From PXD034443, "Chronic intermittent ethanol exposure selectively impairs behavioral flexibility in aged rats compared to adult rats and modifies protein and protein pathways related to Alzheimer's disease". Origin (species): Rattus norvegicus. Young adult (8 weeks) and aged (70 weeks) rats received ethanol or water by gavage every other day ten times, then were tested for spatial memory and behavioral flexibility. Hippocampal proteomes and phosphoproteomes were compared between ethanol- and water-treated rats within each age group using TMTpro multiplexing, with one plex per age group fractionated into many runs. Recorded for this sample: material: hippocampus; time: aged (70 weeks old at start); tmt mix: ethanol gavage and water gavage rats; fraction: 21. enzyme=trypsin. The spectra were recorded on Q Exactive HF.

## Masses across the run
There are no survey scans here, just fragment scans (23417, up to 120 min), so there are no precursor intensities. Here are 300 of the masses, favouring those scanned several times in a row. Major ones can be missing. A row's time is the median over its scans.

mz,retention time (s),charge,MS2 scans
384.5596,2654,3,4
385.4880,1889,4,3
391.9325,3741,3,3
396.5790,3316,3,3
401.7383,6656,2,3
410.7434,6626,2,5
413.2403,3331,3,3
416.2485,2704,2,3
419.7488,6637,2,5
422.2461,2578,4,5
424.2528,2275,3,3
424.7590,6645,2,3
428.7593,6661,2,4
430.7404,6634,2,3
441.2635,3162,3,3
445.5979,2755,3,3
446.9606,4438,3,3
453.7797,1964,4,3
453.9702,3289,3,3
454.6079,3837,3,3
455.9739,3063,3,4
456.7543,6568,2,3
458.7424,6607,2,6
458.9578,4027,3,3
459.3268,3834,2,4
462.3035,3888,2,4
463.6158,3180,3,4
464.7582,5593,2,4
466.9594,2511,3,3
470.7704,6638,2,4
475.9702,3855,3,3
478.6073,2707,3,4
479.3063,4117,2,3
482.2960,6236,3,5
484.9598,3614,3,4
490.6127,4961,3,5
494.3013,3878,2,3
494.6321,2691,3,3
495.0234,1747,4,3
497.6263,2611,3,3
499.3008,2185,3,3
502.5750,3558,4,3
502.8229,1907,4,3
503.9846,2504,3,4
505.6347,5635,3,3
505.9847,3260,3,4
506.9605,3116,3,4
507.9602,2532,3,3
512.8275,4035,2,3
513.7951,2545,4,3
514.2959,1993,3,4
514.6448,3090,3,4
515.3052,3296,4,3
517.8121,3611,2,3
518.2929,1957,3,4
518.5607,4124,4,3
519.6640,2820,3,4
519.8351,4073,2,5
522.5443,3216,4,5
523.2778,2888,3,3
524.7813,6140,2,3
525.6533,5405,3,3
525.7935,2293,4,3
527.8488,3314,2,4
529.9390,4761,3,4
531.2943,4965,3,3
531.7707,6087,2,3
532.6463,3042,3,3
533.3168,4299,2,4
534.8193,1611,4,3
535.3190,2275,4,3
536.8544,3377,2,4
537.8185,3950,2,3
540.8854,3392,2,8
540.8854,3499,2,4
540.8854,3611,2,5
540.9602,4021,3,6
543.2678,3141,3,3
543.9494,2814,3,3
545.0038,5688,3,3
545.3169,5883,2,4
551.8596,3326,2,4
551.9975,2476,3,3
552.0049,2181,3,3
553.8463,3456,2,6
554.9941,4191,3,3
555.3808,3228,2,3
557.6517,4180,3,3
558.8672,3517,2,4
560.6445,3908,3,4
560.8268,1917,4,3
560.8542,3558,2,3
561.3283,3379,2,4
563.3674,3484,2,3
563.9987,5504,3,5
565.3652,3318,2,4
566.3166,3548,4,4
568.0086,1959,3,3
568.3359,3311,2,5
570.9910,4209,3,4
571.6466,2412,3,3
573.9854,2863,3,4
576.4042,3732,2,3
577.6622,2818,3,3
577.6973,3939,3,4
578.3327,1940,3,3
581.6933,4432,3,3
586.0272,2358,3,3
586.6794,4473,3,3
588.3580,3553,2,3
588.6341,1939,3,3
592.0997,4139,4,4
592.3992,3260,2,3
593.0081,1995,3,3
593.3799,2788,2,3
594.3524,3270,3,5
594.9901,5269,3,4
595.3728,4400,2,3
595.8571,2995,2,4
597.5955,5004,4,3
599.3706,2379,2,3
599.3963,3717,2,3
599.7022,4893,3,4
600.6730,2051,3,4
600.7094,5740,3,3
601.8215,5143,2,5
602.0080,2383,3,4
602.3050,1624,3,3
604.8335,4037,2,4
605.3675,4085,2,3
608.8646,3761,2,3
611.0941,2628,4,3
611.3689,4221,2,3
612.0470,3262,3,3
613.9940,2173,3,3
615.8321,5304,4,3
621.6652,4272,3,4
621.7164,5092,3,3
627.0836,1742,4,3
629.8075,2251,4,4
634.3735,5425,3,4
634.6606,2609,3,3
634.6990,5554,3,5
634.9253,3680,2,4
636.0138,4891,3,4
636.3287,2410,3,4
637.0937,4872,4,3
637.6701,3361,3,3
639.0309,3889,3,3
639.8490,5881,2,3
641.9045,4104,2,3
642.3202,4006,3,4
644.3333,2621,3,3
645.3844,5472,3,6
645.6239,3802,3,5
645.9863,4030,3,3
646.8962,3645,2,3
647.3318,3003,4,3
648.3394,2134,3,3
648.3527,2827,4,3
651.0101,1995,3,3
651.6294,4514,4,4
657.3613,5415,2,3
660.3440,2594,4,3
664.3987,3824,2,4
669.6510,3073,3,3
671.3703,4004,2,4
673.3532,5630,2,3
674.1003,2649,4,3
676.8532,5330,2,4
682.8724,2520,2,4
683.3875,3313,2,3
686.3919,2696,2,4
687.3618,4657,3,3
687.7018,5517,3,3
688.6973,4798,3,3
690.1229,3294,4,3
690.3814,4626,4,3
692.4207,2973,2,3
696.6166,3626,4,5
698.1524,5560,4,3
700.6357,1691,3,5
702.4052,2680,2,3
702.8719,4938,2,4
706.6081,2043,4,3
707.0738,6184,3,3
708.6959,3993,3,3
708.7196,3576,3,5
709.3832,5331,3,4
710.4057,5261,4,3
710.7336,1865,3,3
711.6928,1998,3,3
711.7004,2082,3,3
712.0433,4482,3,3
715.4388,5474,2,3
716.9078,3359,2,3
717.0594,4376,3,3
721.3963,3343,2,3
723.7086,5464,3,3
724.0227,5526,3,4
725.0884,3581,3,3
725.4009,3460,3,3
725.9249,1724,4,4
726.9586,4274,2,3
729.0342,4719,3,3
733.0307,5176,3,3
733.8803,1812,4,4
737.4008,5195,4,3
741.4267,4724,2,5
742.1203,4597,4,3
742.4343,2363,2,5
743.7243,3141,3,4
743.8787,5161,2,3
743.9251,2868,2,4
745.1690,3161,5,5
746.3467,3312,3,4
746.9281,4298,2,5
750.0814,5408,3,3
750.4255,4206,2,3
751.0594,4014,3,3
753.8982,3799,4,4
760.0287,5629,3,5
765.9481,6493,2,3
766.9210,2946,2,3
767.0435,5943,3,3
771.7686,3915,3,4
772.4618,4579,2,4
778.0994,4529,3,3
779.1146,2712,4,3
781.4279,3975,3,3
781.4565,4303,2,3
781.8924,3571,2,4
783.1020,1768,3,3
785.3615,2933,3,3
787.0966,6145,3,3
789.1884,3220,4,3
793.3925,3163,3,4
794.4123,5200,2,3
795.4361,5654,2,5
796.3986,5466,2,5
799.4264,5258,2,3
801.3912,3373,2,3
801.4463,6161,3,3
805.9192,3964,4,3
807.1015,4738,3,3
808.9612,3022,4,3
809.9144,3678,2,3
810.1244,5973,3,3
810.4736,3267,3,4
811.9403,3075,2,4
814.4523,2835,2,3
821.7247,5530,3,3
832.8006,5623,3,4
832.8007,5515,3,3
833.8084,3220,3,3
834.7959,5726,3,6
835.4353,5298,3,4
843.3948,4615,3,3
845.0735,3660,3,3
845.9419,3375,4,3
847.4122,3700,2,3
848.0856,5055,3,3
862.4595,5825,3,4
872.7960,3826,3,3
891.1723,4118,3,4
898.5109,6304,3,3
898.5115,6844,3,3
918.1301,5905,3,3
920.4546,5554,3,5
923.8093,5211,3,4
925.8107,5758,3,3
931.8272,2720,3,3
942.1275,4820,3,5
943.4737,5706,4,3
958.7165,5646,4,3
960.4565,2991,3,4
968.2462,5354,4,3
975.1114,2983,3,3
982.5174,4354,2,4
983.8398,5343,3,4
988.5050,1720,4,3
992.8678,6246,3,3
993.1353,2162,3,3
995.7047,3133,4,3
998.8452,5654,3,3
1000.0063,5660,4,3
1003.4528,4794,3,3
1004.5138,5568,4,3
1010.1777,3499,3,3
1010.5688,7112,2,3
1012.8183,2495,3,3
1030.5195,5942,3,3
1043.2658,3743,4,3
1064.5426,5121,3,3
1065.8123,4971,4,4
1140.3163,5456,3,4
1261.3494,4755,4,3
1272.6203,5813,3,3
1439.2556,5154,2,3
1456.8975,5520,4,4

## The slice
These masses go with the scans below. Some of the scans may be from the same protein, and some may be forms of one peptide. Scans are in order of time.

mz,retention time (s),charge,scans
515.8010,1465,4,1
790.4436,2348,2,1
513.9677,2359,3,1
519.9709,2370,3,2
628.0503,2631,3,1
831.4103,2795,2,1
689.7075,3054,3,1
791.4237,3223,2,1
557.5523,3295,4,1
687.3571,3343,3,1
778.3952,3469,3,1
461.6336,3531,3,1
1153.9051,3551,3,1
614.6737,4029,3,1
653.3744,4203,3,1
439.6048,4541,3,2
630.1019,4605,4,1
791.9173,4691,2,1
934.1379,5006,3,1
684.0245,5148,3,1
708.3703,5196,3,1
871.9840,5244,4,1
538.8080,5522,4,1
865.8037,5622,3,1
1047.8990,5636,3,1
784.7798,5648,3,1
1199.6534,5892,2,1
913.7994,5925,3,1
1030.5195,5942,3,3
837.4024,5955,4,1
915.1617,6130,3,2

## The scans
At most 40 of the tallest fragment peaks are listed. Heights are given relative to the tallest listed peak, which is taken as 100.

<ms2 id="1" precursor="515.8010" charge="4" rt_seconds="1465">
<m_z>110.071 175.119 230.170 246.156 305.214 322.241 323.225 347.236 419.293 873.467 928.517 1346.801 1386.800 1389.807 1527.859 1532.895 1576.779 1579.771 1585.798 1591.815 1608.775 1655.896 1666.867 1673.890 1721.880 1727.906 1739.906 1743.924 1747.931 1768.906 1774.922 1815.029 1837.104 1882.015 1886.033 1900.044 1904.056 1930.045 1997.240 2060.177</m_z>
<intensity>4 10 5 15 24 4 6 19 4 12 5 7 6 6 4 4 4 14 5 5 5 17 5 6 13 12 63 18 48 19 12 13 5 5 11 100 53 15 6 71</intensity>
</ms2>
Labelled peaks:
- y1 +R, 175.12
- y2 +A, 246.16
- b7, 1815.03
- b8 +A, 1886.03
- parent, 2060.18
- whole tag, 305.21
Potential peptides: {"[TMTpro]-EK[TMTpro]EEK[TMTpro]EEAR": "90%"}
Source protein: Pre-mRNA processing factor 40 homolog A (Prpf40a, A0A8I5ZVY5)

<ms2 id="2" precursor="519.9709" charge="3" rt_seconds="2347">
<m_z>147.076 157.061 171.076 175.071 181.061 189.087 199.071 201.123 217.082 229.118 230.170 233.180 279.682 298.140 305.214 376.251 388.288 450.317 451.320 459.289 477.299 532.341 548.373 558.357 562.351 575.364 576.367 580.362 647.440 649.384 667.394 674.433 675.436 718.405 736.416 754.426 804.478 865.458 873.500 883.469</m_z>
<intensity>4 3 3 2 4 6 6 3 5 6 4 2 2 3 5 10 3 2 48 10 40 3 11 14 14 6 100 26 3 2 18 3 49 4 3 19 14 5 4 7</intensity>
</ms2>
Labelled peaks:
- y1 +K[TMTpro], 451.32
- y2 +E, 580.36
- y3 +S, 667.39
- y4 +S, 754.43
- y5 +E, 883.47
- b1 +[TMTpro]-A, 376.25
- b2 +T, 477.30
- b3 +V, 576.37
- b4 +V, 675.44
- b5 +E, 804.48
- y2-18, 562.35
- y3-18, 649.38
- y4-18, 736.42
- y5-18, 865.46
- b2-18, 459.29
- b3-18, 558.36
- b6-18, 873.50
- a3, 548.37
- a4, 647.44
- int(SS-28), 147.08
- int(SS-18), 157.06
- int(SS), 175.07
- int(ES-28), 189.09
- int(ES-18), 199.07
- int(TV), 201.12
- int(ES), 217.08
- int(VE), 229.12
- whole tag, 305.21
Potential peptides: {"[TMTpro]-ATVVESSEK[TMTpro]": "99%"}
Source protein: 14-3-3 protein gamma (Ywhag, P61983)

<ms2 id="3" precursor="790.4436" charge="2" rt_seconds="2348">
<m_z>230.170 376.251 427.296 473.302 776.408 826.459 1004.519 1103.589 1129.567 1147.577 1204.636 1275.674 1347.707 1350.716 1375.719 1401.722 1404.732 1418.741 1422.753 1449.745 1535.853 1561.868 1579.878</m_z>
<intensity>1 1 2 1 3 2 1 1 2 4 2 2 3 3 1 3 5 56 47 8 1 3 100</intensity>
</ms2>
Labelled peaks:
- y6, 1004.52
- y7 +V, 1103.59
- y8 +T, 1204.64
- b1 +[TMTpro]-A, 376.25
- b5, 826.46
- b8 +SSE, 1129.57
- parent, 1579.88
Potential peptides: {"[TMTpro]-ATVVESSEK[TMTpro] + a sodium ion in place of a proton (+21.982 Da) (site open)": "40%"}
Source protein: 14-3-3 protein gamma (Ywhag, P61983), if the peptide is right

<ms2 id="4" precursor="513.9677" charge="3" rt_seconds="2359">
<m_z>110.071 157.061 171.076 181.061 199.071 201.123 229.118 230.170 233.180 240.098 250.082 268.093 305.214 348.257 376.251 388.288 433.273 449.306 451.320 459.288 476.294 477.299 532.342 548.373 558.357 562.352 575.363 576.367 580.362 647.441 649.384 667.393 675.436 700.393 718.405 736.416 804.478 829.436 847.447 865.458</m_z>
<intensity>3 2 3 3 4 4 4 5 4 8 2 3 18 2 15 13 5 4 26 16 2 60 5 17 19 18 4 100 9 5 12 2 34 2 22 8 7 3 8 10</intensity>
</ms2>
Relative to scan 2, the neutral mass is about 18.01 Da lighter. Recurring here: scan 2's b1, b2, b3, b4, b5, y1, y2 and y3. Moved by the same mass: scan 2's y4 to 736.42, y5 to 865.46.
Labelled peaks:
- y1 +K[TMTpro], 451.32
- y2 +E, 580.36
- y3 +S, 667.39
- y4 +S[Dehydrated], 736.42
- y5 +E, 865.46
- b1 +[TMTpro]-A, 376.25
- b2 +T, 477.30
- b3 +V, 576.37
- b4 +V, 675.44
- b5 +E, 804.48
- y2-18, 562.35
- y3-18, 649.38
- y4-18, 718.41
- y5-18, 847.45
- b2-18, 459.29
- b3-18, 558.36
- a1, 348.26
- a2, 449.31
- a3, 548.37
- a4, 647.44
- int(S[Dehydrated]S), 157.06
- int(ES[Dehydrated]-28), 171.08
- int(ES[Dehydrated]-18), 181.06
- int(ES[Dehydrated]), 199.07
- int(TV), 201.12
- int(VE), 229.12
- whole tag, 305.21
Potential peptides: {"[TMTpro]-ATVVES[Dehydrated]SEK[TMTpro]": "50%", "[TMTpro]-ATVVESS[Dehydrated]EK[TMTpro]": "35%"}
The peaks do not settle the modification site.
Source protein: 14-3-3 protein gamma (Ywhag, P61983)

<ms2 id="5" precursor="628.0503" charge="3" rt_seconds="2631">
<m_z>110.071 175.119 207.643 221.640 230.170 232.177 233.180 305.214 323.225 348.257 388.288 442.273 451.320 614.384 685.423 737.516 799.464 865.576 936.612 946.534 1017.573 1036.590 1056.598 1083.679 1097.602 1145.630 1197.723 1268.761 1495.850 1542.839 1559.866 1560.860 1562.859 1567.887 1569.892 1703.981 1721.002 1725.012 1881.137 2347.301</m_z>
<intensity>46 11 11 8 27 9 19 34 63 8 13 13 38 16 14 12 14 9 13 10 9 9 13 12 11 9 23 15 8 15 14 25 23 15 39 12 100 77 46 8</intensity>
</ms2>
Labelled peaks:
- y1 +K[TMTpro], 451.32
- y2 +Y, 614.38
- y3 +A, 685.42
- y4 +N, 799.46
- y5 +F, 946.53
- y6 +A, 1017.57
- y7 +Q, 1145.63
- b1 +[TMTpro]-K[TMTpro], 737.52
- b2 +Q, 865.58
- b3 +A, 936.61
- b4 +F, 1083.68
- b5 +N, 1197.72
- b6 +A, 1268.76
- whole tag, 305.21
Potential peptides: {"[TMTpro]-K[TMTpro]QAFNAYK[TMTpro]": "99%"}
Source protein: Pre-mRNA processing factor 40 homolog A (Prpf40a, A0A8I5ZVY5)

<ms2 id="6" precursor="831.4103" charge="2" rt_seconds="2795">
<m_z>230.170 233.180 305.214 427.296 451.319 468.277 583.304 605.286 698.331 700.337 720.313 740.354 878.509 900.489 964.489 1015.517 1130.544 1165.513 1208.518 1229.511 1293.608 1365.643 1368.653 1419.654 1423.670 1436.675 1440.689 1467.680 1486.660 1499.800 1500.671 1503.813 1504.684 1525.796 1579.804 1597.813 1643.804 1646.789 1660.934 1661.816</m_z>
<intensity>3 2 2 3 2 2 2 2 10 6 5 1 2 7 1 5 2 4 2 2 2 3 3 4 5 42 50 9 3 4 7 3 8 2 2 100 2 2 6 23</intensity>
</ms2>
Labelled peaks: none
Potential peptides: unknown

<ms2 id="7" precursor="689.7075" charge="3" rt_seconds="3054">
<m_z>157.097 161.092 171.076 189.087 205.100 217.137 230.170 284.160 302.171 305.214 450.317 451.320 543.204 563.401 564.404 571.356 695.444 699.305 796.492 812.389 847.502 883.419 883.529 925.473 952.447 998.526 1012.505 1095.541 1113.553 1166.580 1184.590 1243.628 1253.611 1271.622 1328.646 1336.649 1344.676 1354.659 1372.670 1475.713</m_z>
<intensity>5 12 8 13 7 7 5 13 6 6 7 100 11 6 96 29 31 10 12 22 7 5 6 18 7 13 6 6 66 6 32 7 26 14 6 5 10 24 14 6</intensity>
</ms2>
Labelled peaks:
- y1 +K[TMTpro], 451.32
- y2 +L, 564.40
- y3 +M, 695.44
- y4 +T, 796.49
- y5 +S, 883.53
- b2 +TS, 189.09
- b3 +I, 302.17
- b5 +LR, 571.36
- b10, 998.53
- b11 +D, 1113.55
- b12 +A, 1184.59
- b13 +S, 1271.62
- b14 +T, 1372.67
- b2-18, 171.08
- b3-18, 284.16
- b11-18, 1095.54
- b12-18, 1166.58
- b13-18, 1253.61
- b14-18, 1354.66
- a2, 161.09
- a13, 1243.63
- a14, 1344.68
- int(PGGSED), 543.20
- whole tag, 305.21
Potential peptides: {"TSILRPGGSEDASTMLK[TMTpro]": "99%"}
Source protein: Thimet oligopeptidase (Thop1, P24155)

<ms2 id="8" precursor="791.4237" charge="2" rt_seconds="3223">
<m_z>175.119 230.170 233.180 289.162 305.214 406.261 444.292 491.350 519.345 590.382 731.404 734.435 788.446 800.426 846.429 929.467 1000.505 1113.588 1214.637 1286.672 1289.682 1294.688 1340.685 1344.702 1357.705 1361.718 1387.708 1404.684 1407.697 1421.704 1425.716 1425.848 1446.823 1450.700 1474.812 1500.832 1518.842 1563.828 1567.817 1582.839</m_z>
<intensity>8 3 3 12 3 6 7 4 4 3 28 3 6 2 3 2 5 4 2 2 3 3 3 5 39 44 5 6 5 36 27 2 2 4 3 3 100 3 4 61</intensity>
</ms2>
Labelled peaks:
- y1 +R, 175.12
- y2 +N, 289.16
- y7, 846.43
- whole tag, 305.21
Potential peptides: {"[TMTpro]-SSISGISLEDNR": "90%"}
Source protein: PDZ and LIM domain protein 4 (Pdlim4, P36202)

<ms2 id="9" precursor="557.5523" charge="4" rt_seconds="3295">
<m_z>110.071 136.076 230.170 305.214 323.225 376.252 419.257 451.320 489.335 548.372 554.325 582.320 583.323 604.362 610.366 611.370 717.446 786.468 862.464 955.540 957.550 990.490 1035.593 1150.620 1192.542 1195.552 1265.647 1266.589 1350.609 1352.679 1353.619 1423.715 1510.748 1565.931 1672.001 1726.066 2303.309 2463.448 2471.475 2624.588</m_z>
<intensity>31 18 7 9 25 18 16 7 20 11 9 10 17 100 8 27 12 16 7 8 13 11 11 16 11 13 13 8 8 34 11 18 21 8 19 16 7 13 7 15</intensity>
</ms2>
Labelled peaks:
- y1 +K[TMTpro], 451.32
- y2 +P, 548.37
- y6, 1035.59
- y7 +D, 1150.62
- y8 +D, 1265.65
- y9 +S, 1352.68
- y10 +A, 1423.72
- y11 +S, 1510.75
- b1 +[TMTpro]-A, 376.25
- b2 +L, 489.34
- b3 +D, 604.36
- b4 +I, 717.45
- b5-18, 786.47
- whole tag, 305.21
Potential peptides: {"[TMTpro]-ALDISASDDEMARPK[TMTpro]": "99%"}
Source protein: Acylamino-acid-releasing enzyme (Apeh, P13676)

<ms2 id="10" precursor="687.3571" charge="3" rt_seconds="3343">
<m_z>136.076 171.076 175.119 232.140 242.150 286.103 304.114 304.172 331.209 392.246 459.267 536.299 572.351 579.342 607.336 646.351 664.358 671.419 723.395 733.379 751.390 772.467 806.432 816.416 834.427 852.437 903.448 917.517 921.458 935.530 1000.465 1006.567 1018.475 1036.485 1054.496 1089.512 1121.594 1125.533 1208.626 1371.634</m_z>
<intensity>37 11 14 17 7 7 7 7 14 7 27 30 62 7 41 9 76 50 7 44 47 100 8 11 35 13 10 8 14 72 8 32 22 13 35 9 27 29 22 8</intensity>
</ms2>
Labelled peaks:
- y1 +R, 175.12
- y2 +G, 232.14
- y3 +V, 331.21
- y4 +Q, 459.27
- y5 +I, 572.35
- y6 +V, 671.42
- y7 +T, 772.47
- y8 +Y, 935.53
- y9 +A, 1006.57
- y10 +D, 1121.59
- y11 +S, 1208.63
- b1 +[TMTpro]-S, 392.25
- b3 +SG, 536.30
- b4 +A, 607.34
- b5 +G, 664.36
- b6 +S, 751.39
- b7 +T, 852.44
- b9 +SD, 1054.50
- b10 +A, 1125.53
- y8-18, 917.52
- b5-18, 646.35
- b6-18, 733.38
- b7-18, 834.43
- b8-18, 921.46
- b9-18, 1036.49
- b12-18, 1371.63
- a4, 579.34
- a6, 723.40
- int(IQ), 242.15
- int(TSD-18), 286.10
- int(TSD), 304.11
- Imm-Y, 136.08
Potential peptides: {"[TMTpro]-SSGAGSTSDAYTVIQVGR": "99%"}
Source protein: Rab11 family-interacting protein 5 (Rab11fip5, A0A0G2K1W1)

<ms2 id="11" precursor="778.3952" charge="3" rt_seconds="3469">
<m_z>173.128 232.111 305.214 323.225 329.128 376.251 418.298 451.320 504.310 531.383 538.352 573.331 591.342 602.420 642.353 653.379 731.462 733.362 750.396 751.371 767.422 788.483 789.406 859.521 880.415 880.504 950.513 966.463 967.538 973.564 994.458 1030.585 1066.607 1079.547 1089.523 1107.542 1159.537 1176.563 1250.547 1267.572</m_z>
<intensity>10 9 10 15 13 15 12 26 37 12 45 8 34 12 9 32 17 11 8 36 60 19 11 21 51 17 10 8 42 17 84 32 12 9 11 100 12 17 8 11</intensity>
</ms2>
Labelled peaks:
- y1 +K[TMTpro], 451.32
- y2 +S, 538.35
- y3 +D, 653.38
- y4 +N, 767.42
- y5 +L, 880.50
- y6 +S, 967.54
- y7 +V, 1066.61
- b1 +[TMTpro]-A, 376.25
- b2 +Q, 504.31
- b3 +S, 591.34
- b4 +C[Carbamidomethyl], 751.37
- b5 +E, 880.42
- b6 +N, 994.46
- b7 +L, 1107.54
- b8 +C[Carbamidomethyl], 1267.57
- y4-17, 750.40
- y6-17, 950.51
- b3-18, 573.33
- b4-18, 733.36
- b7-18, 1089.52
- b8-17, 1250.55
- a6, 966.46
- a7, 1079.55
- whole tag, 305.21
Potential peptides: {"[TMTpro]-AQSC[Carbamidomethyl]ENLC[Carbamidomethyl]VSLNDSK[TMTpro]": "99%"}
Source protein: Sorbin and SH3 domain containing 1 (Sorbs1, A0ABK0LDC1)

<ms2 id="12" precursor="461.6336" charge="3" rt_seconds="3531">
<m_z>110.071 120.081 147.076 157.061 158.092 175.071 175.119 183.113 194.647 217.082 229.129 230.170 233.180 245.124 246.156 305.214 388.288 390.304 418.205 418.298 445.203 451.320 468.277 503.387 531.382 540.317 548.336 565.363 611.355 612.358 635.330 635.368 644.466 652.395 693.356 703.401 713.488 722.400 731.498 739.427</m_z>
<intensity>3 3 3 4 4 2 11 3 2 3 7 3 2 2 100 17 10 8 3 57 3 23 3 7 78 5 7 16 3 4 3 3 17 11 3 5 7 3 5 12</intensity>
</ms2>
Labelled peaks:
- y1 +K[TMTpro], 451.32
- y2 +N, 565.36
- y3 +S, 652.40
- y4 +S, 739.43
- b1 +[TMTpro]-L, 418.30
- b2 +I, 531.38
- b3 +I, 644.47
- b4 +S, 731.50
- y2-17, 548.34
- y3-17, 635.37
- y4-17, 722.40
- b4-18, 713.49
- a1, 390.30
- a2, 503.39
- int(SS-28), 147.08
- int(SS-18), 157.06
- int(SS), 175.07
- whole tag, 305.21
Potential peptides: {"[TMTpro]-LIISSNK[TMTpro]": "90%", "[TMTpro]-LILSSNK[TMTpro]": "10%"}
I/L variants: identical fragment masses.
Source protein: Leucine rich repeat containing 40 (Lrrc40, A0A8I6GL58) (or a close relative)

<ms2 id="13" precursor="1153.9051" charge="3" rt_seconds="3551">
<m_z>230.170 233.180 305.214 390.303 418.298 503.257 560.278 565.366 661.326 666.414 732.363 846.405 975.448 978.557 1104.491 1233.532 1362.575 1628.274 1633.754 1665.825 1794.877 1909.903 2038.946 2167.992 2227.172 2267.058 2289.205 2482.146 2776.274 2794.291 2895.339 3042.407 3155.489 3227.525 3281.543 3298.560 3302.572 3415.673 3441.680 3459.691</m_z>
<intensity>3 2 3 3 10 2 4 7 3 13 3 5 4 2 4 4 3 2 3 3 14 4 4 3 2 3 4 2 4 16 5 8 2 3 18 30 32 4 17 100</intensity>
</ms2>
Labelled peaks:
- y5, 503.26
- y6 +G, 560.28
- y7 +T, 661.33
- y8 +A, 732.36
- y9 +N, 846.41
- y10 +E, 975.45
- y11 +E, 1104.49
- y12 +E, 1233.53
- y13 +E, 1362.58
- y14 +K[TMTpro], 1794.88
- y15 +D, 1909.90
- y16 +E, 2038.95
- y17 +E, 2167.99
- y18 +V, 2267.06
- y20 +SQ, 2482.15
- y23 +PTN, 2794.29
- y24 +T, 2895.34
- y25 +F, 3042.41
- b1 +[TMTpro]-L, 418.30
- b2 +F, 565.37
- b3 +T, 666.41
- b6 +PTN, 978.56
- b12, 1665.83
- b14 +K[TMTpro]E, 2227.17
- y23-18, 2776.27
- a1, 390.30
- parent, 3459.69
- whole tag, 305.21
Potential peptides: {"[TMTpro]-LFTPTNSQVEEDK[TMTpro]EEEENATGGPSSR": "99%"}
Source protein: Rab11 family-interacting protein 5 (Rab11fip5, A0A0G2K1W1)

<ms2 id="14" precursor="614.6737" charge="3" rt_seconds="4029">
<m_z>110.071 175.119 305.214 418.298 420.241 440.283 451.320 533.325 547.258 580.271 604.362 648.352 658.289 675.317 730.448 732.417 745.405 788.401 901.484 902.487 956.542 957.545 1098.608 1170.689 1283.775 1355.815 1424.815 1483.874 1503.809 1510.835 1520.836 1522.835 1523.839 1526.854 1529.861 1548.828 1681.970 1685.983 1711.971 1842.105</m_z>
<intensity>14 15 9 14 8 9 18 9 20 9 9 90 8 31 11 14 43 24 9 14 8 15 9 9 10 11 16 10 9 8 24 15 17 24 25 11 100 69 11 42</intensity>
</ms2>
Labelled peaks:
- y1 +R, 175.12
- y5, 547.26
- y6 +Q, 675.32
- y7 +I, 788.40
- y8 +L, 901.48
- b1 +[TMTpro]-D, 420.24
- b2 +I, 533.33
- b3 +D, 648.35
- b4 +P, 745.41
- y6-17, 658.29
- whole tag, 305.21
Potential peptides: {"[TMTpro]-DIDPPVLIQGNSNR": "99%"}
Source protein: Protein MON2 homolog (Mon2, D3ZCG3)

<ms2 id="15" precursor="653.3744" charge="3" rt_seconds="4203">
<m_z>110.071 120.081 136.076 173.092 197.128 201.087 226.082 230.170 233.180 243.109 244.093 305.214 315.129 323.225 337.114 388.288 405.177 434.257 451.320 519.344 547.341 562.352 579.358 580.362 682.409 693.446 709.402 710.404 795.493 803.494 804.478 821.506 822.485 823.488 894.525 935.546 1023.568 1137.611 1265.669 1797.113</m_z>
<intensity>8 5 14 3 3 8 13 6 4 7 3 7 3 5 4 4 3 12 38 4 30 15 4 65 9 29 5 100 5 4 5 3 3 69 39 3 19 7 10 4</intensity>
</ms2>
Labelled peaks:
- y1 +K[TMTpro], 451.32
- y2 +E, 580.36
- y3 +I, 693.45
- y4 +Q, 821.51
- y5 +N, 935.55
- b1 +[TMTpro]-E, 434.26
- b2 +L, 547.34
- b3 +Y, 710.40
- b4 +L, 823.49
- b5 +A, 894.53
- b6 +E, 1023.57
- b7 +N, 1137.61
- b8 +Q, 1265.67
- y2-18, 562.35
- y4-18, 803.49
- y4-17, 804.48
- a2, 519.34
- a3, 682.41
- a4, 795.49
- int(AE-28), 173.09
- int(AE), 201.09
- int(EN-18), 226.08
- int(NQ), 243.11
- int(EN), 244.09
- int(AEN), 315.13
- Imm-Y, 136.08
- whole tag, 305.21
Potential peptides: {"[TMTpro]-ELYLAENQIEK[TMTpro]": "99%"}
Source protein: Leucine rich repeat containing 40 (Lrrc40, A0A8I6GL58)

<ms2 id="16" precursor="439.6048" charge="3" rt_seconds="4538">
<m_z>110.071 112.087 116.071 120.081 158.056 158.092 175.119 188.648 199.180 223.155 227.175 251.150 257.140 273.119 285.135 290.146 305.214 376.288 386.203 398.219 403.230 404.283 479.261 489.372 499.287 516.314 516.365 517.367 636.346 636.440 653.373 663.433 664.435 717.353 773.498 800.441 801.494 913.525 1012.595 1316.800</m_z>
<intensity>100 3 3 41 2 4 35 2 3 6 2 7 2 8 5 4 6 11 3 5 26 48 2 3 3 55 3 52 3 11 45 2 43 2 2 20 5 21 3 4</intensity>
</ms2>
Labelled peaks:
- y1 +R, 175.12
- y2 +D, 290.15
- y3 +L, 403.23
- y4 +L, 516.31
- y5 +H, 653.37
- y6 +F, 800.44
- y7 +L, 913.53
- b1 +[TMTpro]-V, 404.28
- b2 +L, 517.37
- b3 +F, 664.44
- b4 +H, 801.49
- y1-17, 158.09
- y2-17, 273.12
- y3-17, 386.20
- y4-17, 499.29
- y5-17, 636.35
- a1, 376.29
- a2, 489.37
- a3, 636.44
- a4, 773.50
- parent, 1316.80
- int(LL-28), 199.18
- int(HL-28), 223.16
- int(LL), 227.18
- int(HL), 251.15
- int(FH-28), 257.14
- int(FH), 285.14
- int(LFH), 398.22
- int(HLLD), 479.26
- Imm-H, 110.07
- Imm-R-17, 112.09
- Imm-F, 120.08
- whole tag, 305.21
Potential peptides: {"[TMTpro]-VLFHLLDR": "99%"}
Source protein: Protein MON2 homolog (Mon2, D3ZCG3)

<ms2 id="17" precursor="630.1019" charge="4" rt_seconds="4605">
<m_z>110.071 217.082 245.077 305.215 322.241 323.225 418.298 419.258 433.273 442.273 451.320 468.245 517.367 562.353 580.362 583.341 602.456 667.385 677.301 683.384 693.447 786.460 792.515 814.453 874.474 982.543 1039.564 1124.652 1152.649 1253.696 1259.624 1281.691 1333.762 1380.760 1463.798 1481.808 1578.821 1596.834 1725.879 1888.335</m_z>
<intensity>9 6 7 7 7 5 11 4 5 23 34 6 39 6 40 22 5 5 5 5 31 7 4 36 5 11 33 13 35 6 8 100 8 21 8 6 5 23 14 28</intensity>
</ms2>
Labelled peaks:
- y1 +K[TMTpro], 451.32
- y2 +E, 580.36
- y3 +L, 693.45
- y4 +V, 792.52
- b1 +[TMTpro]-H, 442.27
- b3 +PQ, 667.39
- b4 +F, 814.45
- b6 +PA, 982.54
- b7 +G, 1039.56
- b8 +L, 1152.65
- b9 +E, 1281.69
- b10 +V, 1380.76
- b11 +T, 1481.81
- b12 +D, 1596.83
- b13 +E, 1725.88
- y2-18, 562.35
- b11-18, 1463.80
- b12-18, 1578.82
- a4, 786.46
- a8, 1124.65
- a9, 1253.70
- int(TD), 217.08
- int(DE), 245.08
- int(PAGLE), 468.25
- Imm-H, 110.07
- whole tag, 305.22
Potential peptides: {"[TMTpro]-HPQFPAGLEVTDEVLEK[TMTpro]": "99%"}
Source protein: Huntingtin-interacting protein 1-related protein (Hip1r, Q99PW9)

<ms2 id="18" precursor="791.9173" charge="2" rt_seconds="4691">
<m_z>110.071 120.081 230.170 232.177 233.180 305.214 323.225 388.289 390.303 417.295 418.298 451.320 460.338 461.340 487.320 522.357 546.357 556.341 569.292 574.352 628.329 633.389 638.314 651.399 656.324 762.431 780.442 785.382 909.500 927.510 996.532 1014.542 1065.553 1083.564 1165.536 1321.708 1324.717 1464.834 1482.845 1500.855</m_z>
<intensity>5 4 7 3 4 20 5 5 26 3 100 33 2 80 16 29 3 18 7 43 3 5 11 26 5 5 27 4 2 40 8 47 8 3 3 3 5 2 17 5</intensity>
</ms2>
Labelled peaks:
- y1 +K[TMTpro], 451.32
- y2 +A, 522.36
- y3 +E, 651.40
- y4 +E, 780.44
- y5 +F, 927.51
- y6 +S, 1014.54
- y7 +C[Trioxidation], 1165.54
- b1 +[TMTpro]-I, 418.30
- b2 +C[Trioxidation], 569.29
- b3 +S, 656.32
- y3-18, 633.39
- y4-18, 762.43
- y5-18, 909.50
- y6-18, 996.53
- b3-18, 638.31
- b4-18, 785.38
- a1, 390.30
- a3, 628.33
- Imm-F, 120.08
- whole tag, 305.21
Potential peptides: {"[TMTpro]-IC[Trioxidation]SFEEAK[TMTpro]": "90%"}
Source protein: Serine/threonine-protein phosphatase 2B catalytic subunit beta isoform (Ppp3cb, P20651)

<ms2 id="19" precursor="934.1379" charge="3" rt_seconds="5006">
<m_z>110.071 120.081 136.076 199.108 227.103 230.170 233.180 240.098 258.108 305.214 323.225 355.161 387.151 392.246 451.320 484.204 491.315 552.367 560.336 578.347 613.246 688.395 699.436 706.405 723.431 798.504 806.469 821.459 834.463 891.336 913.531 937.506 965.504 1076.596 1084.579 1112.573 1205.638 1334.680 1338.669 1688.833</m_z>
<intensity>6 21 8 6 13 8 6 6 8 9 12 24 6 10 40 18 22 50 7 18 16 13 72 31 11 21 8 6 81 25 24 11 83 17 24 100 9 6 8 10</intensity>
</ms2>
Labelled peaks:
- y1 +K[TMTpro], 451.32
- y2 +T, 552.37
- y3 +F, 699.44
- y4 +V, 798.50
- y5 +D, 913.53
- y6 +Y, 1076.60
- y7 +E, 1205.64
- y8 +E, 1334.68
- y11 +PEQ, 1688.83
- b1 +[TMTpro]-S, 392.25
- b2 +V, 491.32
- b3 +S, 578.35
- b4 +Q, 706.41
- b5 +Q, 834.46
- b6 +M, 965.50
- b7 +F, 1112.57
- b9 +PE, 1338.67
- b3-18, 560.34
- b4-18, 688.40
- a5, 806.47
- a6, 937.51
- a7, 1084.58
- int(PE-28), 199.11
- int(PE), 227.10
- int(EQ-18), 240.10
- int(EQ), 258.11
- int(PEQ), 355.16
- int(EQE), 387.15
- int(PEQE), 484.20
- int(PEQEE), 613.25
- Imm-F, 120.08
- Imm-Y, 136.08
- whole tag, 305.21
Potential peptides: {"[TMTpro]-SVSQQMFPEQEEYDVFTK[TMTpro]": "99%"}
Source protein: non-specific serine/threonine protein kinase (Bmp2k, A0A8I6GK59)

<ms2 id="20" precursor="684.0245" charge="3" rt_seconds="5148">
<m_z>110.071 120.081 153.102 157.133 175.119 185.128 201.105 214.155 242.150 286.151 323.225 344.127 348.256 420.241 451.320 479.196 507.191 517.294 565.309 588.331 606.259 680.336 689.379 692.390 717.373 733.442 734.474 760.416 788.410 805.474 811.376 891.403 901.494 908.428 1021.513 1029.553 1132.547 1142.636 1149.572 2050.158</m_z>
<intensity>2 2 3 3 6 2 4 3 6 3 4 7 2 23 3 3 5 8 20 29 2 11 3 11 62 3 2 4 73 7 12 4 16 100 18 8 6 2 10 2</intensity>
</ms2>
Labelled peaks:
- y1 +R, 175.12
- y4 +YVQ, 565.31
- y5 +D, 680.34
- y6 +M, 811.38
- y7 +P, 908.43
- y8 +L, 1021.51
- y9 +Q, 1149.57
- b1 +[TMTpro]-D, 420.24
- b2 +P, 517.29
- b3 +A, 588.33
- b4 +E, 717.37
- b5 +A, 788.41
- b6 +L, 901.49
- b7 +Q, 1029.55
- b8 +L, 1142.64
- y2-17, 286.15
- y7-17, 891.40
- y9-17, 1132.55
- a4, 689.38
- a5, 760.42
- int(AL-28), 157.13
- int(AL), 185.13
- int(LQ-28), 214.16
- int(LQ), 242.15
- int(PMD), 344.13
- int(PMDY), 507.19
- int(PMDYV), 606.26
Potential peptides: {"[TMTpro]-DPAEALQLPMDYVQR": "99%"}
Source protein: Phenylalanine--tRNA ligase alpha subunit (Farsa, Q505J8)

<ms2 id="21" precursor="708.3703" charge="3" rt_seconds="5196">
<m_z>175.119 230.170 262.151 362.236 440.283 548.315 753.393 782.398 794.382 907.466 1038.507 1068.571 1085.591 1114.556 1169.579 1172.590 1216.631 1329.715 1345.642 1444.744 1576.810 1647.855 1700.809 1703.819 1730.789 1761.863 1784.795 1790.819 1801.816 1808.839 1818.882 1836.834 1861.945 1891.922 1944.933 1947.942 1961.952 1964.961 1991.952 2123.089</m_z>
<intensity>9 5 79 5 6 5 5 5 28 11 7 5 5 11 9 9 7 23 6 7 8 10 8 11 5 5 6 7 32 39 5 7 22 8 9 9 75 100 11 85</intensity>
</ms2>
Labelled peaks: none
Potential peptides: no peptide assigned

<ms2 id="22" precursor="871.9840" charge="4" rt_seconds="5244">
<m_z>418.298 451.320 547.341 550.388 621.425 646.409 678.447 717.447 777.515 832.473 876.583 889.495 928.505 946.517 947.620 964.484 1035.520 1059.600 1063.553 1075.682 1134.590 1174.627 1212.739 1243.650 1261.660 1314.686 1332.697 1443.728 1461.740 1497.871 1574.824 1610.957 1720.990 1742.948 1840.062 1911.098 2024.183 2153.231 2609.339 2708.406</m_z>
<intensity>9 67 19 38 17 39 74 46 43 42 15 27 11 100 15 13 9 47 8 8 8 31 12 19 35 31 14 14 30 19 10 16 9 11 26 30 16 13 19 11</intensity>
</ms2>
Labelled peaks:
- y1 +K[TMTpro], 451.32
- y2 +V, 550.39
- y3 +A, 621.43
- y4 +G, 678.45
- y5 +V, 777.52
- y6 +V, 876.58
- y7 +A, 947.62
- y8 +Q, 1075.68
- y9 +H, 1212.74
- y12 +GVE, 1497.87
- y13 +L, 1610.96
- y15 +TQ, 1840.06
- y16 +A, 1911.10
- y17 +L, 2024.18
- y18 +E, 2153.23
- b1 +[TMTpro]-L, 418.30
- b2 +E, 547.34
- b3 +V, 646.41
- b4 +A, 717.45
- b5 +D, 832.47
- b6 +G, 889.50
- b7 +G, 946.52
- b8 +L, 1059.60
- b9 +D, 1174.63
- b10 +S, 1261.66
- b11 +A, 1332.70
- b12 +E, 1461.74
- b13 +L, 1574.82
- b23, 2609.34
- b24 +V, 2708.41
- y14-18, 1720.99
- b7-18, 928.51
- b10-18, 1243.65
- b11-18, 1314.69
- b12-18, 1443.73
Potential peptides: {"[TMTpro]-LEVADGGLDSAELATQLGVEHQAVVGAVK[TMTpro]": "99%"}
Source protein: Phenylalanine--tRNA ligase alpha subunit (Farsa, Q505J8)

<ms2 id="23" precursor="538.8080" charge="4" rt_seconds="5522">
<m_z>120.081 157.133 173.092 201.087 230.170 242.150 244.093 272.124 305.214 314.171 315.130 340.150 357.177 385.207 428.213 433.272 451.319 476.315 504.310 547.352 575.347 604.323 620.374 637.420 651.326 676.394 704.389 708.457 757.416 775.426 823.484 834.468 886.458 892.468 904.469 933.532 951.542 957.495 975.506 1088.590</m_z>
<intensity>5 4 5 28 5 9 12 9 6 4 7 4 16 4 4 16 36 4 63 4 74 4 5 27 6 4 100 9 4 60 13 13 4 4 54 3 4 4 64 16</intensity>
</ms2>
Labelled peaks:
- y1 +K[TMTpro], 451.32
- y3 +VS, 637.42
- y4 +A, 708.46
- y5 +D, 823.48
- y6 +Q, 951.54
- b2 +[TMTpro]-GA, 433.27
- b3 +A, 504.31
- b4 +A, 575.35
- b5 +E, 704.39
- b6 +A, 775.43
- b7 +E, 904.47
- b8 +A, 975.51
- b9 +I, 1088.59
- y6-18, 933.53
- b6-18, 757.42
- b7-18, 886.46
- b8-18, 957.50
- a3, 476.32
- a4, 547.35
- a5, 676.39
- int(AE-28), 173.09
- int(AE), 201.09
- int(LQ), 242.15
- int(QD), 244.09
- int(AAE), 272.12
- int(EAI), 314.17
- int(QDA), 315.13
- int(LQD), 357.18
- int(AEAI), 385.21
- int(LQDA), 428.21
- whole tag, 305.21
Potential peptides: {"[TMTpro]-GAAAEAEAILQDAVSK[TMTpro]": "99%"}
Source protein: Huntingtin-interacting protein 1-related protein (Hip1r, Q99PW9)

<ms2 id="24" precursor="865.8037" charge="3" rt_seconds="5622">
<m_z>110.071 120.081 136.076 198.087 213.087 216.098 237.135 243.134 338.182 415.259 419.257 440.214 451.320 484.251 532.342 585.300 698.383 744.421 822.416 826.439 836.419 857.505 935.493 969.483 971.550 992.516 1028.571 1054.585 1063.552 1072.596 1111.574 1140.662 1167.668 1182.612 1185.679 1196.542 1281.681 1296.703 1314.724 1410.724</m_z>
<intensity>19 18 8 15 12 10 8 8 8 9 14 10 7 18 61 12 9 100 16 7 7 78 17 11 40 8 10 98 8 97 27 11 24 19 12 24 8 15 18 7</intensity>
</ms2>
Labelled peaks:
- y4, 484.25
- y5 +T, 585.30
- y6 +L, 698.38
- y7 +Q, 826.44
- y10 +GDI, 1111.57
- y11 +A, 1182.61
- y12 +V, 1281.68
- y13 +E, 1410.72
- b1 +[TMTpro]-N, 419.26
- b2 +L, 532.34
- b4 +PD, 744.42
- b5 +I, 857.51
- b6 +N, 971.55
- b7 +T, 1072.60
- b8 +L, 1185.68
- b9 +E, 1314.72
- b7-18, 1054.59
- b8-18, 1167.67
- b9-18, 1296.70
- int(NT-18), 198.09
- int(PD), 213.09
- int(NT), 216.10
- int(HV), 237.14
- int(LE), 243.13
- int(THV), 338.18
- int(PDIN), 440.21
- Imm-H, 110.07
Potential peptides: {"[TMTpro]-NLPDINTLEVAGDIQLTHVQT": "99%"}
Source protein: Galectin-9 (Lgals9, P97840)

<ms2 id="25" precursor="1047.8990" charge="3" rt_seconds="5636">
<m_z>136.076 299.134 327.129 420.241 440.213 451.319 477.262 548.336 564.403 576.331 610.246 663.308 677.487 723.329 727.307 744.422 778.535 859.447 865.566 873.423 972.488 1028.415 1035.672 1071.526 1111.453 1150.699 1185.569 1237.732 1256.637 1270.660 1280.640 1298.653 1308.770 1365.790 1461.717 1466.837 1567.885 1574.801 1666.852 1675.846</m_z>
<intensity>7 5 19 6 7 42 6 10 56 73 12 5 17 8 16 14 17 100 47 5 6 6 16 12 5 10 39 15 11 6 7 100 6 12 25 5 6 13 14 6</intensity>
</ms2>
Labelled peaks:
- y1 +K[TMTpro], 451.32
- y2 +L, 564.40
- y3 +I, 677.49
- y4 +T, 778.54
- y5 +S, 865.57
- y7 +GI, 1035.67
- y8 +D, 1150.70
- y9 +S, 1237.73
- y10 +A, 1308.77
- y11 +G, 1365.79
- y12 +T, 1466.84
- y13 +T, 1567.89
- b1 +[TMTpro]-D, 420.24
- b2 +G, 477.26
- b3 +V, 576.33
- b5 +PA, 744.42
- b6 +D, 859.45
- b8 +PD, 1071.53
- b9 +N, 1185.57
- b10 +I, 1298.65
- b11 +Y, 1461.72
- b12 +L, 1574.80
- b13 +T, 1675.85
- b10-18, 1280.64
- a3, 548.34
- a10, 1270.66
- int(PDN), 327.13
- int(PDNI), 440.21
- int(PADPDN), 610.25
- Imm-Y, 136.08
Potential peptides: {"[TMTpro]-DGVPADPDNIYLTTGASDGISTILK[TMTpro]": "99%"}
Source protein: alanine transaminase (Gpt2, A0A0G2JV84)
Probable second peptide in the scan: [TMTpro]-M[Oxidation]C[Carbamidomethyl]DPGM[Oxidation]TAFEPEALGNLVEGLDFHR [z=3] - b3 727.31, y7 873.42, y8 972.49, b6 1028.42, y11 1256.64, y15 1666.85

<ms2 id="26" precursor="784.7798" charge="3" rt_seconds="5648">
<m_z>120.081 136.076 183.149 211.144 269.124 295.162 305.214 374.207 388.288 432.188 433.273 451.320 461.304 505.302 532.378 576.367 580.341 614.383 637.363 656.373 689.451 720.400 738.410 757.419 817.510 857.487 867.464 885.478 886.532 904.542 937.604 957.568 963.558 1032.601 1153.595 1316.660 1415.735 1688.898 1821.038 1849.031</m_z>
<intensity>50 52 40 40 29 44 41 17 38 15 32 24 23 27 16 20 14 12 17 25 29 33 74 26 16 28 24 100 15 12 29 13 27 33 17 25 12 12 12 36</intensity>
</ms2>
Labelled peaks:
- y2 +YL, 295.16
- y4 +PL, 505.30
- y5 +K[TMTpro], 937.60
- b1 +[TMTpro]-Q, 433.27
- b2 +F, 580.34
- b3 +G, 637.36
- b4 +T, 738.41
- b5 +F, 885.48
- b8 +PGN, 1153.60
- b9 +Y, 1316.66
- b10 +V, 1415.74
- b4-18, 720.40
- b5-18, 867.46
- a5, 857.49
- int(PL-28), 183.15
- int(PL), 211.14
- int(PGN), 269.12
- int(PLY), 374.21
- int(PGNY), 432.19
- int(VK[TMTpro]), 532.38
- int(PGNYVK[TMTpro]), 963.56
- Imm-F, 120.08
- Imm-Y, 136.08
- whole tag, 305.21
Potential peptides: {"[TMTpro]-QFGTFPGNYVK[TMTpro]PLYL": "99%"}
Source protein: Sorbin and SH3 domain containing 1 (Sorbs1, A0ABK0LDC1)
Probable second peptide in the scan: [TMTpro]-ISALQSAGVIVSMSPAQLGTC[Carbamidomethyl]M[Oxidation]YK[TMTpro] [z=4] - y1 451.32, b3 576.37, y2 614.38, b4 689.45, b5 817.51, b6 904.54, b8 1032.60

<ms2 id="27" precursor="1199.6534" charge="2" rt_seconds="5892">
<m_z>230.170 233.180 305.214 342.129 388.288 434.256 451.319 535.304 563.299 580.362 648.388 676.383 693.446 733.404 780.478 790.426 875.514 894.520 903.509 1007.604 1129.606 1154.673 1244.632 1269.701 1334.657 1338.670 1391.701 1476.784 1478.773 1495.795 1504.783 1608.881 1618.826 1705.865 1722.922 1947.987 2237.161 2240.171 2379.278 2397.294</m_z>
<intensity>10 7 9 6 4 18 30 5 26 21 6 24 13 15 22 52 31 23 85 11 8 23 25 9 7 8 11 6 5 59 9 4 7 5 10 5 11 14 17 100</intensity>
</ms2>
Labelled peaks:
- y1 +K[TMTpro], 451.32
- y2 +E, 580.36
- y3 +L, 693.45
- y4 +S, 780.48
- y5 +N, 894.52
- y6 +L, 1007.60
- y7 +F, 1154.67
- y8 +D, 1269.70
- y10 +PE, 1495.80
- y11 +L, 1608.88
- y13 +GG, 1722.92
- b1 +[TMTpro]-E, 434.26
- b2 +E, 563.30
- b3 +L, 676.38
- b4 +G, 733.40
- b5 +G, 790.43
- b6 +L, 903.51
- b8 +PE, 1129.61
- b9 +D, 1244.63
- b10 +F, 1391.70
- b11 +L, 1504.78
- b12 +N, 1618.83
- b13 +S, 1705.87
- b15 +LE, 1947.99
- y10-17, 1478.77
- a2, 535.30
- a3, 648.39
- a6, 875.51
- a11, 1476.78
- int(PED), 342.13
- whole tag, 305.21
Potential peptides: {"[TMTpro]-EELGGLPEDFLNSLEK[TMTpro]": "99%"}
Source protein: Thimet oligopeptidase (Thop1, P24155)

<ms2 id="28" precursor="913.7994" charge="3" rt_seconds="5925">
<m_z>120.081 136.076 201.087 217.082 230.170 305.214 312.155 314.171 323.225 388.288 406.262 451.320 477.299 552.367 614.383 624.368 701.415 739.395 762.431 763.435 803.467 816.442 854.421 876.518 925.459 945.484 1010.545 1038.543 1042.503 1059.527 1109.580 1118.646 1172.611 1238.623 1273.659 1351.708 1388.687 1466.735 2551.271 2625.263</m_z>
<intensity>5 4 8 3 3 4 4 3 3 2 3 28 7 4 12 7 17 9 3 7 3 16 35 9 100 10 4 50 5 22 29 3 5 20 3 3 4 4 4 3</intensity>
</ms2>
Labelled peaks:
- y1 +K[TMTpro], 451.32
- y2 +Y, 614.38
- y3 +S, 701.42
- y4 +D, 816.44
- y5 +E, 945.48
- y6 +N, 1059.53
- y7 +L, 1172.61
- y8 +T, 1273.66
- y9 +D, 1388.69
- b1 +[TMTpro]-T, 406.26
- b2 +A, 477.30
- b3 +F, 624.37
- b4 +D, 739.40
- b5 +D, 854.42
- b6 +A, 925.46
- b7 +I, 1038.54
- b8 +A, 1109.58
- b9 +E, 1238.62
- b10 +L, 1351.71
- b11 +D, 1466.74
- y6-17, 1042.50
- a7, 1010.55
- int(AE), 201.09
- int(DT), 217.08
- int(IAE), 314.17
- Imm-F, 120.08
- Imm-Y, 136.08
- whole tag, 305.21
Potential peptides: {"[TMTpro]-TAFDDAIAELDTLNEDSYK[TMTpro]": "99%"}
Source protein: 14-3-3 protein gamma (Ywhag, P61983)

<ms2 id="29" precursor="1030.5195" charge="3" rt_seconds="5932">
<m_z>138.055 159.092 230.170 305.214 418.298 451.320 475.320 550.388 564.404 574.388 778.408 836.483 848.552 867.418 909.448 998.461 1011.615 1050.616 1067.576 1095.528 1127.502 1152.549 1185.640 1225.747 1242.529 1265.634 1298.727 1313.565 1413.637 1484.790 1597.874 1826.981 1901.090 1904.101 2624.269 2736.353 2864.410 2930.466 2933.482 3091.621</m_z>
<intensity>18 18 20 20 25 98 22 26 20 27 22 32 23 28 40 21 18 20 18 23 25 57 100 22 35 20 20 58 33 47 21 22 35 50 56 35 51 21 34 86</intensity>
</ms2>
Labelled peaks:
- y1 +K[TMTpro], 451.32
- y2 +V, 550.39
- y6, 1067.58
- b1 +[TMTpro]-L, 418.30
- b5, 867.42
- b6 +M, 998.46
- b7 +E, 1127.50
- b8 +D, 1242.53
- b9 +A, 1313.57
- whole tag, 305.21
Potential peptides: {"[TMTpro]-LDSC[Carbamidomethyl]SMEDAVQILQQC[Carbamidomethyl]EDLVK[TMTpro]": "90%"}
Source protein: Glutamate receptor-interacting protein 1 (Grip1, P97879)
Probable second peptide in the scan: [TMTpro]-GLVFDTLYGNLLK[TMTpro] [z=2] - b2 475.32, y2 564.40, b3 574.39, b5 836.48, y5 848.55, y6 1011.62, b7 1050.62, y8 1225.75

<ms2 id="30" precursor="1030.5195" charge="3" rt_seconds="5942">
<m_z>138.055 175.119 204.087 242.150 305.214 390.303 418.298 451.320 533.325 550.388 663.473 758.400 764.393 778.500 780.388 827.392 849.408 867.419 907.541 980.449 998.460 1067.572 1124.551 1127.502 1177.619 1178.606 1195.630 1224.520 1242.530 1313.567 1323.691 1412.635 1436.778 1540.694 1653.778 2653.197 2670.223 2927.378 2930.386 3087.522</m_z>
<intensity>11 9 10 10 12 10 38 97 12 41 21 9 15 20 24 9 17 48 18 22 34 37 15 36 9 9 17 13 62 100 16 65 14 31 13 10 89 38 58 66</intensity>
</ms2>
The same precursor as scan 29 and at about the same time. Recurring here: scan 29's b5, b6, b7, b8, b9, y1, y2 and y6.
Labelled peaks:
- y1 +K[TMTpro], 451.32
- y2 +V, 550.39
- y3 +L, 663.47
- y4 +D, 778.50
- y5 +E, 907.54
- y6 +C[Carbamidomethyl], 1067.57
- y7 +Q, 1195.63
- y8 +Q, 1323.69
- y9 +L, 1436.78
- b1 +[TMTpro]-L, 418.30
- b2 +D, 533.33
- b4 +SC[Carbamidomethyl], 780.39
- b5 +S, 867.42
- b6 +M, 998.46
- b7 +E, 1127.50
- b8 +D, 1242.53
- b9 +A, 1313.57
- b10 +V, 1412.64
- b11 +Q, 1540.69
- b12 +I, 1653.78
- y7-18, 1177.62
- y7-17, 1178.61
- b5-18, 849.41
- b6-18, 980.45
- b8-18, 1224.52
- a1, 390.30
- int(QI), 242.15
- whole tag, 305.21
Potential peptides: {"[TMTpro]-LDSC[Carbamidomethyl]SMEDAVQILQQC[Carbamidomethyl]EDLVK[TMTpro]": "99%"}
Source protein: Glutamate receptor-interacting protein 1 (Grip1, P97879)

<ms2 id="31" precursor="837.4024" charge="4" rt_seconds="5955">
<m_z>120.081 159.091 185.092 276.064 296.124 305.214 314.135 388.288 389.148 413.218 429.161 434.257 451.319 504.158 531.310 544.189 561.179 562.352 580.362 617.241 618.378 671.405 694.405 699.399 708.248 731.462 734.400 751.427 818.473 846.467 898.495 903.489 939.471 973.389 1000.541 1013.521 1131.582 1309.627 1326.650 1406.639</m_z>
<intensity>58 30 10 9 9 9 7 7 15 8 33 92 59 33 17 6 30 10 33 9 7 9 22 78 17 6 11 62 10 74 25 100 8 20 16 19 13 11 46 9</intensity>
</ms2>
Labelled peaks:
- y1 +K[TMTpro], 451.32
- y2 +E, 580.36
- y3 +N, 694.41
- y4 +G, 751.43
- y5 +F, 898.50
- y6 +D, 1013.52
- y9 +PSE, 1326.65
- b1 +[TMTpro]-E, 434.26
- b2 +P, 531.31
- b4 +PA, 699.40
- b5 +F, 846.47
- b6 +G, 903.49
- b7 +P, 1000.54
- b8 +M, 1131.58
- b10 +C[Carbamidomethyl]D, 1406.64
- y2-18, 562.35
- y4-17, 734.40
- y9-17, 1309.63
- a4, 671.41
- a5, 818.47
- int(PS), 185.09
- int(C[Carbamidomethyl]D), 276.06
- int(PSE-18), 296.12
- int(PSE), 314.14
- int(C[Carbamidomethyl]DL), 389.15
- int(PPAF), 413.22
- int(DPSE), 429.16
- int(PMC[Carbamidomethyl]D), 504.16
- int(PMC[Carbamidomethyl]DL), 617.24
- Imm-F, 120.08
- Imm-W, 159.09
- whole tag, 305.21
Potential peptides: {"[TMTpro]-EPPAFGPMC[Carbamidomethyl]DLLWSDPSEDFGNEK[TMTpro]": "99%"}
Source protein: Serine/threonine-protein phosphatase 2B catalytic subunit beta isoform (Ppp3cb, P20651)

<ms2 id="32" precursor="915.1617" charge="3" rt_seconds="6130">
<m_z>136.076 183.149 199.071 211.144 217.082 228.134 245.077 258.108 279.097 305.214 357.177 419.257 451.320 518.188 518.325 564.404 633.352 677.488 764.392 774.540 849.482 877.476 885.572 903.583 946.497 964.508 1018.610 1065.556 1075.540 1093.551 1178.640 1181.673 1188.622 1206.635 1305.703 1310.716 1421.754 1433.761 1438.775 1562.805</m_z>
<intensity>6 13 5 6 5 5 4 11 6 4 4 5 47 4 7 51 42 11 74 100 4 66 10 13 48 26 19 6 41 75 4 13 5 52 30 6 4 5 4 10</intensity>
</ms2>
Labelled peaks:
- y1 +K[TMTpro], 451.32
- y2 +L, 564.40
- y3 +I, 677.49
- y4 +P, 774.54
- y5 +E, 903.58
- y6 +D, 1018.61
- y7 +Y, 1181.67
- y8 +E, 1310.72
- y9 +Q, 1438.78
- b1 +[TMTpro]-N, 419.26
- b2 +V, 518.33
- b3 +D, 633.35
- b4 +M, 764.39
- b5 +L, 877.48
- b6 +S, 964.51
- b7 +E, 1093.55
- b8 +L, 1206.64
- b9 +V, 1305.70
- b10 +Q, 1433.76
- b11 +E, 1562.81
- y5-18, 885.57
- y9-17, 1421.75
- b6-18, 946.50
- b7-18, 1075.54
- b8-18, 1188.62
- a5, 849.48
- a7, 1065.56
- a8, 1178.64
- int(PI-28), 183.15
- int(SE-18), 199.07
- int(PI), 211.14
- int(SE), 217.08
- int(VQ), 228.13
- int(DE), 245.08
- int(QE), 258.11
- int(YD), 279.10
- int(VQE), 357.18
- Imm-Y, 136.08
- whole tag, 305.21
Potential peptides: {"[TMTpro]-NVDMLSELVQEYDEPILK[TMTpro]": "99%"}
Source protein: Nucleosome assembly protein 1-like 4 (Nap1l4, Q5U2Z3)

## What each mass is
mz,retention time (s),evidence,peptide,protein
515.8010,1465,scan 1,[TMTpro]-EK[TMTpro]EEK[TMTpro]EEAR,Prpf40a
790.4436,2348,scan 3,[TMTpro]-ATVVESSEK[TMTpro] with a sodium ion in place of a proton (+21.982 Da) (unlocalised) (only a guess),"Ywhag, if the peptide is right"
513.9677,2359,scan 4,[TMTpro]-ATVVES[Dehydrated]SEK[TMTpro] (site uncertain),Ywhag
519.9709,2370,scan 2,[TMTpro]-ATVVESSEK[TMTpro],Ywhag
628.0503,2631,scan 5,[TMTpro]-K[TMTpro]QAFNAYK[TMTpro],Prpf40a
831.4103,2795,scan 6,unlabelled,-
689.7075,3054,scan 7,TSILRPGGSEDASTMLK[TMTpro],Thop1
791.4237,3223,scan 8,[TMTpro]-SSISGISLEDNR,Pdlim4
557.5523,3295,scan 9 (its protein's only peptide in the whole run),[TMTpro]-ALDISASDDEMARPK[TMTpro],Apeh (rests on one peptide)
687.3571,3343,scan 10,[TMTpro]-SSGAGSTSDAYTVIQVGR,Rab11fip5
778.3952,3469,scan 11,[TMTpro]-AQSC[Carbamidomethyl]ENLC[Carbamidomethyl]VSLNDSK[TMTpro],Sorbs1
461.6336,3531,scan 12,[TMTpro]-LIISSNK[TMTpro],Lrrc40 (or a close relative)
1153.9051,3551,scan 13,[TMTpro]-LFTPTNSQVEEDK[TMTpro]EEEENATGGPSSR,Rab11fip5
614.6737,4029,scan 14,[TMTpro]-DIDPPVLIQGNSNR,Mon2
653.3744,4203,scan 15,[TMTpro]-ELYLAENQIEK[TMTpro],Lrrc40
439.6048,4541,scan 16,[TMTpro]-VLFHLLDR,Mon2
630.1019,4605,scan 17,[TMTpro]-HPQFPAGLEVTDEVLEK[TMTpro],Hip1r
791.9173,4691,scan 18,[TMTpro]-IC[Trioxidation]SFEEAK[TMTpro],Ppp3cb
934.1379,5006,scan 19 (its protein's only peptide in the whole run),[TMTpro]-SVSQQMFPEQEEYDVFTK[TMTpro],Bmp2k (rests on one peptide)
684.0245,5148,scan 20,[TMTpro]-DPAEALQLPMDYVQR,Farsa
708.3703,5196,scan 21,unlabelled,-
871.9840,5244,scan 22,[TMTpro]-LEVADGGLDSAELATQLGVEHQAVVGAVK[TMTpro],Farsa
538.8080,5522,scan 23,[TMTpro]-GAAAEAEAILQDAVSK[TMTpro],Hip1r
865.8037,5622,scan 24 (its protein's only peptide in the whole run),[TMTpro]-NLPDINTLEVAGDIQLTHVQT,Lgals9 (rests on one peptide)
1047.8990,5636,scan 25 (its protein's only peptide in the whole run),[TMTpro]-DGVPADPDNIYLTTGASDGISTILK[TMTpro],Gpt2 (rests on one peptide)
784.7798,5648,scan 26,[TMTpro]-QFGTFPGNYVK[TMTpro]PLYL,Sorbs1
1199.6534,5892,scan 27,[TMTpro]-EELGGLPEDFLNSLEK[TMTpro],Thop1
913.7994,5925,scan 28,[TMTpro]-TAFDDAIAELDTLNEDSYK[TMTpro],Ywhag
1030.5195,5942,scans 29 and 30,[TMTpro]-LDSC[Carbamidomethyl]SMEDAVQILQQC[Carbamidomethyl]EDLVK[TMTpro],Grip1
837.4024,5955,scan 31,[TMTpro]-EPPAFGPMC[Carbamidomethyl]DLLWSDPSEDFGNEK[TMTpro],Ppp3cb
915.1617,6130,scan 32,[TMTpro]-NVDMLSELVQEYDEPILK[TMTpro],Nap1l4

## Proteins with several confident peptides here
- Scans 1 and 5: 2 peptides of Pre-mRNA processing factor 40 homolog A (Prpf40a, A0A8I5ZVY5). These scans cover residues 493-500 and 504-512 of its 1016 residues.
- Scans 2, 4 and 28: 2 peptides of 14-3-3 protein gamma (Ywhag, P61983). These scans cover residues 144-152 and 199-217 of its 247 residues. Scan 3 may belong here too.
- Scans 7 and 27: 2 peptides of Thimet oligopeptidase (Thop1, P24155). These scans cover residues 194-209 and 643-659 of its 687 residues.
- Scans 10 and 13: 2 peptides of Rab11 family-interacting protein 5 (Rab11fip5, A0A0G2K1W1). These scans cover residues 35-52 and 890-915 of its 1317 residues.
- Scans 11 and 26: 2 peptides of Sorbin and SH3 domain containing 1 (Sorbs1, A0ABK0LDC1). These scans cover residues 614-628 and 1609-1623 of its 1623 residues.
- Scans 12 and 15: 2 peptides of Leucine rich repeat containing 40 (Lrrc40, A0A8I6GL58). These scans cover residues 87-93 and 269-279 of its 602 residues. 1 of the peptides could also come from a close relative.
- Scans 14 and 16: 2 peptides of Protein MON2 homolog (Mon2, D3ZCG3). These scans cover residues 189-202 and 1069-1076 of its 1715 residues.
- Scans 17 and 23: 2 peptides of Huntingtin-interacting protein 1-related protein (Hip1r, Q99PW9). These scans cover residues 159-175 and 637-652 of its 1079 residues.
- Scans 18 and 31: 2 peptides of Serine/threonine-protein phosphatase 2B catalytic subunit beta isoform (Ppp3cb, P20651). These scans cover residues 229-252 and 477-484 of its 525 residues.
- Scans 20 and 22: 2 peptides of Phenylalanine--tRNA ligase alpha subunit (Farsa, Q505J8). These scans cover residues 14-42 and 281-295 of its 508 residues.